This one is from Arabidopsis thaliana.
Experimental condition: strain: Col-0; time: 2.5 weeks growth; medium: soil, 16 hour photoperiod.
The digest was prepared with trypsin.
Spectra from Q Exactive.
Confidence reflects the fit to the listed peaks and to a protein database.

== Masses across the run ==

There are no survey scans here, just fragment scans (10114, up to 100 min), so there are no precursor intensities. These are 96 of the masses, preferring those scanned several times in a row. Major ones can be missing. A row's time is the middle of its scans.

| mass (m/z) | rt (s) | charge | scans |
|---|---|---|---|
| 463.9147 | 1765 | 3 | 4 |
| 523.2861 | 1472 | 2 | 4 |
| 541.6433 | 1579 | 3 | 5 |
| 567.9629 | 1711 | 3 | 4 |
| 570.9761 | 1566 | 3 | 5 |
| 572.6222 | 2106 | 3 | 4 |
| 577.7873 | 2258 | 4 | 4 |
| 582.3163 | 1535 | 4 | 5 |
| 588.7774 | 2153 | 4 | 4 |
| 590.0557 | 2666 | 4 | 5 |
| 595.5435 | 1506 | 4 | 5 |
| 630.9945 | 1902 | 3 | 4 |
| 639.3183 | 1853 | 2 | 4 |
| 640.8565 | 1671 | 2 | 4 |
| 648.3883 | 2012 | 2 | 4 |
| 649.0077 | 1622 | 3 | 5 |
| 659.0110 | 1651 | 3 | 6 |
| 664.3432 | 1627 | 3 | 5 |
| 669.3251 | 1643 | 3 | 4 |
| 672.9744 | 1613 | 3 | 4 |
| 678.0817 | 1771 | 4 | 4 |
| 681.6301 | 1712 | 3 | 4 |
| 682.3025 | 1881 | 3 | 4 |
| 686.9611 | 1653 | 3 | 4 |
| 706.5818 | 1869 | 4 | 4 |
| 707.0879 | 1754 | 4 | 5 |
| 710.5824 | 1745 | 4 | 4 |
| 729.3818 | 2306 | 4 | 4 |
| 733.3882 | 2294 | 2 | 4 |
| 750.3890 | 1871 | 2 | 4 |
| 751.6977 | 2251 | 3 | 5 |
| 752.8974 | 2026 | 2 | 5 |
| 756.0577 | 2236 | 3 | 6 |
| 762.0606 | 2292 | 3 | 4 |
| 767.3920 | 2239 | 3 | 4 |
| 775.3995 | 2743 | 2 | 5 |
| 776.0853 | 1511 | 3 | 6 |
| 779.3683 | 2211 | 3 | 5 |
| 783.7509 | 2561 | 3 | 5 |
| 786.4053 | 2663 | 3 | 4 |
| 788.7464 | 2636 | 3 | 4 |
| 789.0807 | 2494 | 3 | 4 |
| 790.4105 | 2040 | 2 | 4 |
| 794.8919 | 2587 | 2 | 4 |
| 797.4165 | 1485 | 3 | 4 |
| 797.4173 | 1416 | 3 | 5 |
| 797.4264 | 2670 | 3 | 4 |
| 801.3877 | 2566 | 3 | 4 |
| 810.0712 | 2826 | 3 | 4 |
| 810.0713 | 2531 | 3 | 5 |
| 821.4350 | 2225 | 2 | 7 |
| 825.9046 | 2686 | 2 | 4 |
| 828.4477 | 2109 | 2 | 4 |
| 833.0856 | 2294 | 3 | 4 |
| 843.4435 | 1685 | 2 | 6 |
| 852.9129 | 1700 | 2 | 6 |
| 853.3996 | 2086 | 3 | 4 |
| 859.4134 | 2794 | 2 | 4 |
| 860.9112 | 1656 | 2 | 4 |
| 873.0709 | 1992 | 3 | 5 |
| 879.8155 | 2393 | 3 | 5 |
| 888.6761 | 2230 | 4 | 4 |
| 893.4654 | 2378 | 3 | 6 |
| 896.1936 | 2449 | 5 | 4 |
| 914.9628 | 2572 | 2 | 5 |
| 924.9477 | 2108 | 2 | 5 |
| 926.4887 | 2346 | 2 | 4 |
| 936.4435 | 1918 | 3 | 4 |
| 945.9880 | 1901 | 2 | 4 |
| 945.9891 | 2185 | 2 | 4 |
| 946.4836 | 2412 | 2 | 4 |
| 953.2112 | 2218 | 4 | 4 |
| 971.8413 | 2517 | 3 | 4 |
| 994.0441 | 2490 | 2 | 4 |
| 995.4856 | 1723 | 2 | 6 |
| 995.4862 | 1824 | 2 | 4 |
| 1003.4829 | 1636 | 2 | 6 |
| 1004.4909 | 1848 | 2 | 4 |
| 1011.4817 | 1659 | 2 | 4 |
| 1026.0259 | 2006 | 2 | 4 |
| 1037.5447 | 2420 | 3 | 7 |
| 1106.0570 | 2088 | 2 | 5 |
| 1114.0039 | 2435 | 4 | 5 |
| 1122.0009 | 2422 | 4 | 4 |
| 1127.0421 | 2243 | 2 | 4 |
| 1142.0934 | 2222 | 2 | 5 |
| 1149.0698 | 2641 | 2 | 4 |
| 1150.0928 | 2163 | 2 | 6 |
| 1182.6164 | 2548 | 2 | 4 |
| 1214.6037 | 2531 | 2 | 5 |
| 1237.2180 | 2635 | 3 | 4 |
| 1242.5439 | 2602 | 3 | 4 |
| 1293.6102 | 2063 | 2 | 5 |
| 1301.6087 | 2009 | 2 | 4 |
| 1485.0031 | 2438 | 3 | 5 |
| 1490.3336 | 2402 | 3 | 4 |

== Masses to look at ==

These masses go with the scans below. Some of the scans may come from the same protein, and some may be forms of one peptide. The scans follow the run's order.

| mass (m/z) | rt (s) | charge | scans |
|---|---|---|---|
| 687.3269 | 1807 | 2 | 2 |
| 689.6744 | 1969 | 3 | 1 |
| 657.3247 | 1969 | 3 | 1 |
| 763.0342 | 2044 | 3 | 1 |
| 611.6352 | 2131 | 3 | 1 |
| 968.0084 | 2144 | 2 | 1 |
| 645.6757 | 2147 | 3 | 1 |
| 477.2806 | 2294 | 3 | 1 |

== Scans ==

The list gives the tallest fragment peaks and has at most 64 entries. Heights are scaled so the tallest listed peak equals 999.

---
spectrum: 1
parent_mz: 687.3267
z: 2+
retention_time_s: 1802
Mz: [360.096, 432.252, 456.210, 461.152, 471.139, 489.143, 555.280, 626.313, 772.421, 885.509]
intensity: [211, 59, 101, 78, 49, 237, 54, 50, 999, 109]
Proposed peptides:
1) DEDEIPSGVDVAK | good
Source protein: Plastocyanin major isoform, chloroplastic (DRT112, P42699)
Peaks accounted for: 432.252 -> y4+; 456.210 -> internal PSGVD; 461.152 -> a4+; 471.139 -> b4-H2O+; 489.143 -> b4+; 555.280 -> internal PSGVDV; 772.421 -> y8+; 885.509 -> y9+

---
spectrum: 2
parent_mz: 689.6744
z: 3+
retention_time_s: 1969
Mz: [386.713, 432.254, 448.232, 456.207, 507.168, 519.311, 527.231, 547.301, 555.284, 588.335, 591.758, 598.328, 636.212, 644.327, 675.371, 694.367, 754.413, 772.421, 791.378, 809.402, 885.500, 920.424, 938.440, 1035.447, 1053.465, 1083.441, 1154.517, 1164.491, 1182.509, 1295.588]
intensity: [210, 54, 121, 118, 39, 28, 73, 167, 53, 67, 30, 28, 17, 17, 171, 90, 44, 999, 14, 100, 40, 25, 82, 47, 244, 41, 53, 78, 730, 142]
Relative to scan 1, the neutral mass is about 693.36 Da heavier. Shared peaks include scan 1's y4+, y8+ and y9+. Shifted by that mass: that scan's b4+ to 1182.509 (b10+ here).
Proposed peptides:
1) PHNVVFDEDEIPSGVDVAK | good
Source protein: Plastocyanin major isoform, chloroplastic (DRT112, P42699)
Peaks accounted for: 386.713 -> y8++; 432.254 -> y4+; 448.232 -> b4+; 456.207 -> internal PSGVD; 527.231 -> b9++; 547.301 -> b5+; 588.335 -> y6+; 591.758 -> b10++; 675.371 -> y7+; 694.367 -> b6+; 754.413 -> y8-H2O+; 772.421 -> y8+; 791.378 -> b7-H2O+; 809.402 -> b7+; 885.500 -> y9+; 920.424 -> b8-H2O+; 938.440 -> b8+; 1035.447 -> b9-H2O+; 1053.465 -> b9+; 1154.517 -> a10+; 1164.491 -> b10-H2O+; 1182.509 -> b10+; 1295.588 -> b11+

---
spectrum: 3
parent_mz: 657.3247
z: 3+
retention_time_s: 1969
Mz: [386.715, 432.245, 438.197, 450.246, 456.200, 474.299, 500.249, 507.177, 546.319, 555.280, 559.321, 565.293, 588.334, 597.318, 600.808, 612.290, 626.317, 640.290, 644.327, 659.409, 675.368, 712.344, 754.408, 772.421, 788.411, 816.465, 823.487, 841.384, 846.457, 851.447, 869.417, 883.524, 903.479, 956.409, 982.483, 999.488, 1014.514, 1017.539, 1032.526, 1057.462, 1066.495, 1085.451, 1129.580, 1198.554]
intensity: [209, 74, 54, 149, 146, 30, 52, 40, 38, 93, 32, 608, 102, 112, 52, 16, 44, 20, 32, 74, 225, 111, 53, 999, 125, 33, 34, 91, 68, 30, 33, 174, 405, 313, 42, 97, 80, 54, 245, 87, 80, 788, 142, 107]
Compared with scan 2, this peptide measures about 97.05 Da lighter. Recurring here: that scan's y4+, y6+, y7+, y8+ and y8++. Shifted by that mass: that scan's b5+ to 450.246 (b4+ here), b6+ to 597.318 (b5+ here), b7+ to 712.344 (b6+ here), b8+ to 841.384 (b7+ here), b9+ to 956.409 (b8+ here).
Proposed peptides:
1) HNVVFDEDEIPSGVDVAK | firm
Source protein: Plastocyanin major isoform, chloroplastic (DRT112, P42699)
Peaks accounted for: 386.715 -> y8++; 432.245 -> y4+; 450.246 -> b4+; 555.280 -> internal PSGVDV; 565.293 -> y11++; 588.334 -> y6+; 597.318 -> b5+; 675.368 -> y7+; 712.344 -> b6+; 754.408 -> y8-H2O+; 772.421 -> y8+; 841.384 -> b7+; 956.409 -> b8+; 1057.462 -> a9+; 1085.451 -> b9+; 1129.580 -> y11+; 1198.554 -> b10+

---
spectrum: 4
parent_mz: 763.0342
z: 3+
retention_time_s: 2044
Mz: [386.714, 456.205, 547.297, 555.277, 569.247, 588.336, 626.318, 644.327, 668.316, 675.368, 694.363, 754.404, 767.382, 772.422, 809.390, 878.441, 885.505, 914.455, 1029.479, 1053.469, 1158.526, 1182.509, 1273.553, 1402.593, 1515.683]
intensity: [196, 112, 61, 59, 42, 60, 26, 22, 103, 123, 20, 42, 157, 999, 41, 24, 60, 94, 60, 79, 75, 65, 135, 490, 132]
Compared with scan 2, the neutral mass is about 220.08 Da heavier. Shared peaks include that scan's y6+, y7+, y8+, y8++ and y9+. Moved by the same mass: that scan's b4+ to 668.316 (b6+ here), b5+ to 767.382 (b7+ here), b6+ to 914.455 (b8+ here), b7+ to 1029.479 (b9+ here), b8+ to 1158.526 (b10+ here).
Proposed peptides:
1) GYPHNVVFDEDEIPSGVDVAK | firm
Source protein: Plastocyanin major isoform, chloroplastic (DRT112, P42699)
Peaks accounted for: 386.714 -> y8++; 547.297 -> internal PHNVV; 555.277 -> internal PSGVDV; 569.247 -> b5+; 588.336 -> y6+; 668.316 -> b6+; 675.368 -> y7+; 694.363 -> internal PHNVVF; 754.404 -> y8-H2O+; 767.382 -> b7+; 772.422 -> y8+; 885.505 -> y9+; 914.455 -> b8+; 1029.479 -> b9+; 1158.526 -> b10+; 1273.553 -> b11+; 1402.593 -> b12+; 1515.683 -> b13+

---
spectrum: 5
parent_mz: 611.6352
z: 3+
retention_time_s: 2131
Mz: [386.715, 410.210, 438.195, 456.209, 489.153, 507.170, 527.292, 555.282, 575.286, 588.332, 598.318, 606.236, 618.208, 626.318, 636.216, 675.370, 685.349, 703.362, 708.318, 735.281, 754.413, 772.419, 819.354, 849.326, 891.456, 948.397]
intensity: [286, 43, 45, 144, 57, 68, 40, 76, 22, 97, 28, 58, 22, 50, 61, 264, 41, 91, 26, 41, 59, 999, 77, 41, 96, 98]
Compared with scan 3, this peptide measures about 137.07 Da lighter. Shared peaks include that scan's y6+, y7+, y8+ and y8++. Shifted by that mass: scan 3's b6+ to 575.286 (b5+ here), b8+ to 819.354 (b7+ here), b9+ to 948.397 (b8+ here).
Proposed peptides:
1) NVVFDEDEIPSGVDVAK | good
Source protein: Plastocyanin major isoform, chloroplastic (DRT112, P42699)
Peaks accounted for: 386.715 -> y8++; 456.209 -> internal PSGVD; 507.170 -> internal FDED; 555.282 -> internal PSGVDV; 575.286 -> b5+; 588.332 -> y6+; 675.370 -> y7+; 754.413 -> y8-H2O+; 772.419 -> y8+; 819.354 -> b7+; 948.397 -> b8+

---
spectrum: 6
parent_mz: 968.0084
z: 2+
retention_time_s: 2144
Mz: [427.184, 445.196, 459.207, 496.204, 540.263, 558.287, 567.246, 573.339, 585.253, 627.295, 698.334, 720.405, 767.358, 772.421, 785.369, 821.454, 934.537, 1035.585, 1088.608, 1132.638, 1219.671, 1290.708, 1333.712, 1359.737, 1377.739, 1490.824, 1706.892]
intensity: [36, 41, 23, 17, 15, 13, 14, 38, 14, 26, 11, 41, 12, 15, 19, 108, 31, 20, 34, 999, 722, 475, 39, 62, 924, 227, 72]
Proposed peptides:
1) VESELSASPTITFTVTPR | firm
Source protein: Protein SUPPRESSOR OF QUENCHING 1, chloroplastic (SOQ1, Q8VZ10)
Peaks accounted for: 427.184 -> b4-H2O+; 445.196 -> b4+; 459.207 -> internal ESEL; 540.263 -> b5-H2O+; 573.339 -> y5+; 627.295 -> b6-H2O+; 698.334 -> b7-H2O+; 720.405 -> y6+; 785.369 -> b8-H2O+; 821.454 -> y7+; 934.537 -> y8+; 1035.585 -> y9+; 1132.638 -> y10+; 1219.671 -> y11+; 1290.708 -> y12+; 1359.737 -> y13-H2O+; 1377.739 -> y13+; 1490.824 -> y14+; 1706.892 -> y16+

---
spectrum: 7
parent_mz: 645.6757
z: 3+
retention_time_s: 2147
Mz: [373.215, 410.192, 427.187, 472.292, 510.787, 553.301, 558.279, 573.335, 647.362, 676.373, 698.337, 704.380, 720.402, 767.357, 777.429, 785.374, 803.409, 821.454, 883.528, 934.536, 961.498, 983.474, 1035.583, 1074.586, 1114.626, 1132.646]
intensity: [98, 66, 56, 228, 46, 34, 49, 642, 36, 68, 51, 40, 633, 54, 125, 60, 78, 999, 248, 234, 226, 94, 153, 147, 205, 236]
The same neutral mass as scan 6, at another charge and at about the same time. Shared peaks include scan 6's y5+, y6+, y7+, y8+, y9+ and y10+.
Proposed peptides:
1) VESELSASPTITFTVTPR | firm
Source protein: Protein SUPPRESSOR OF QUENCHING 1, chloroplastic (SOQ1, Q8VZ10)
Peaks accounted for: 373.215 -> y3+; 427.187 -> b4-H2O+; 472.292 -> y4+; 558.279 -> b5+; 573.335 -> y5+; 698.337 -> b7-H2O+; 720.402 -> y6+; 785.374 -> b8-H2O+; 821.454 -> y7+; 934.536 -> y8+; 983.474 -> b10-H2O+; 1035.583 -> y9+; 1114.626 -> y10-H2O+; 1132.646 -> y10+

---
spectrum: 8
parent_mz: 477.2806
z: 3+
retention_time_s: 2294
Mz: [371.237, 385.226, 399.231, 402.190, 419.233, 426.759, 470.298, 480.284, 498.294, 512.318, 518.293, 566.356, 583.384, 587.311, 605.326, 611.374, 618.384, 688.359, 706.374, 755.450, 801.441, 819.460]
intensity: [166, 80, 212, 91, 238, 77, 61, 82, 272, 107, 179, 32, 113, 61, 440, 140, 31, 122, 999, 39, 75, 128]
Proposed peptides:
1) LVLGDIITSVNGTK | good
Source protein: Protease Do-like 1, chloroplastic (DEGP1, O22609)
Peaks accounted for: 470.298 -> a5+; 480.284 -> b5-H2O+; 498.294 -> b5+; 518.293 -> y5+; 583.384 -> a6+; 587.311 -> y6-H2O+; 605.326 -> y6+; 611.374 -> b6+; 688.359 -> y7-H2O+; 706.374 -> y7+; 801.441 -> y8-H2O+; 819.460 -> y8+

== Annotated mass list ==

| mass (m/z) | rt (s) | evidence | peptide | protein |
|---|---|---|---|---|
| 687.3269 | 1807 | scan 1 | DEDEIPSGVDVAK | DRT112 |
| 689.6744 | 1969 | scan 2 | PHNVVFDEDEIPSGVDVAK | DRT112 |
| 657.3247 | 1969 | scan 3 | HNVVFDEDEIPSGVDVAK | DRT112 |
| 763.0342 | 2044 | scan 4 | GYPHNVVFDEDEIPSGVDVAK | DRT112 |
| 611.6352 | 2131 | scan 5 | NVVFDEDEIPSGVDVAK | DRT112 |
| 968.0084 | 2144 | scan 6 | VESELSASPTITFTVTPR | SOQ1 |
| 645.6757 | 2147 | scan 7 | VESELSASPTITFTVTPR | SOQ1 |
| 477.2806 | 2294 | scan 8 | LVLGDIITSVNGTK | DEGP1 |

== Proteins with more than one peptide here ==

- Scans 1, 2, 3, 4 and 5: 5 peptides of Plastocyanin major isoform, chloroplastic (DRT112, P42699). These scans cover residues 102-122 of its 167 residues.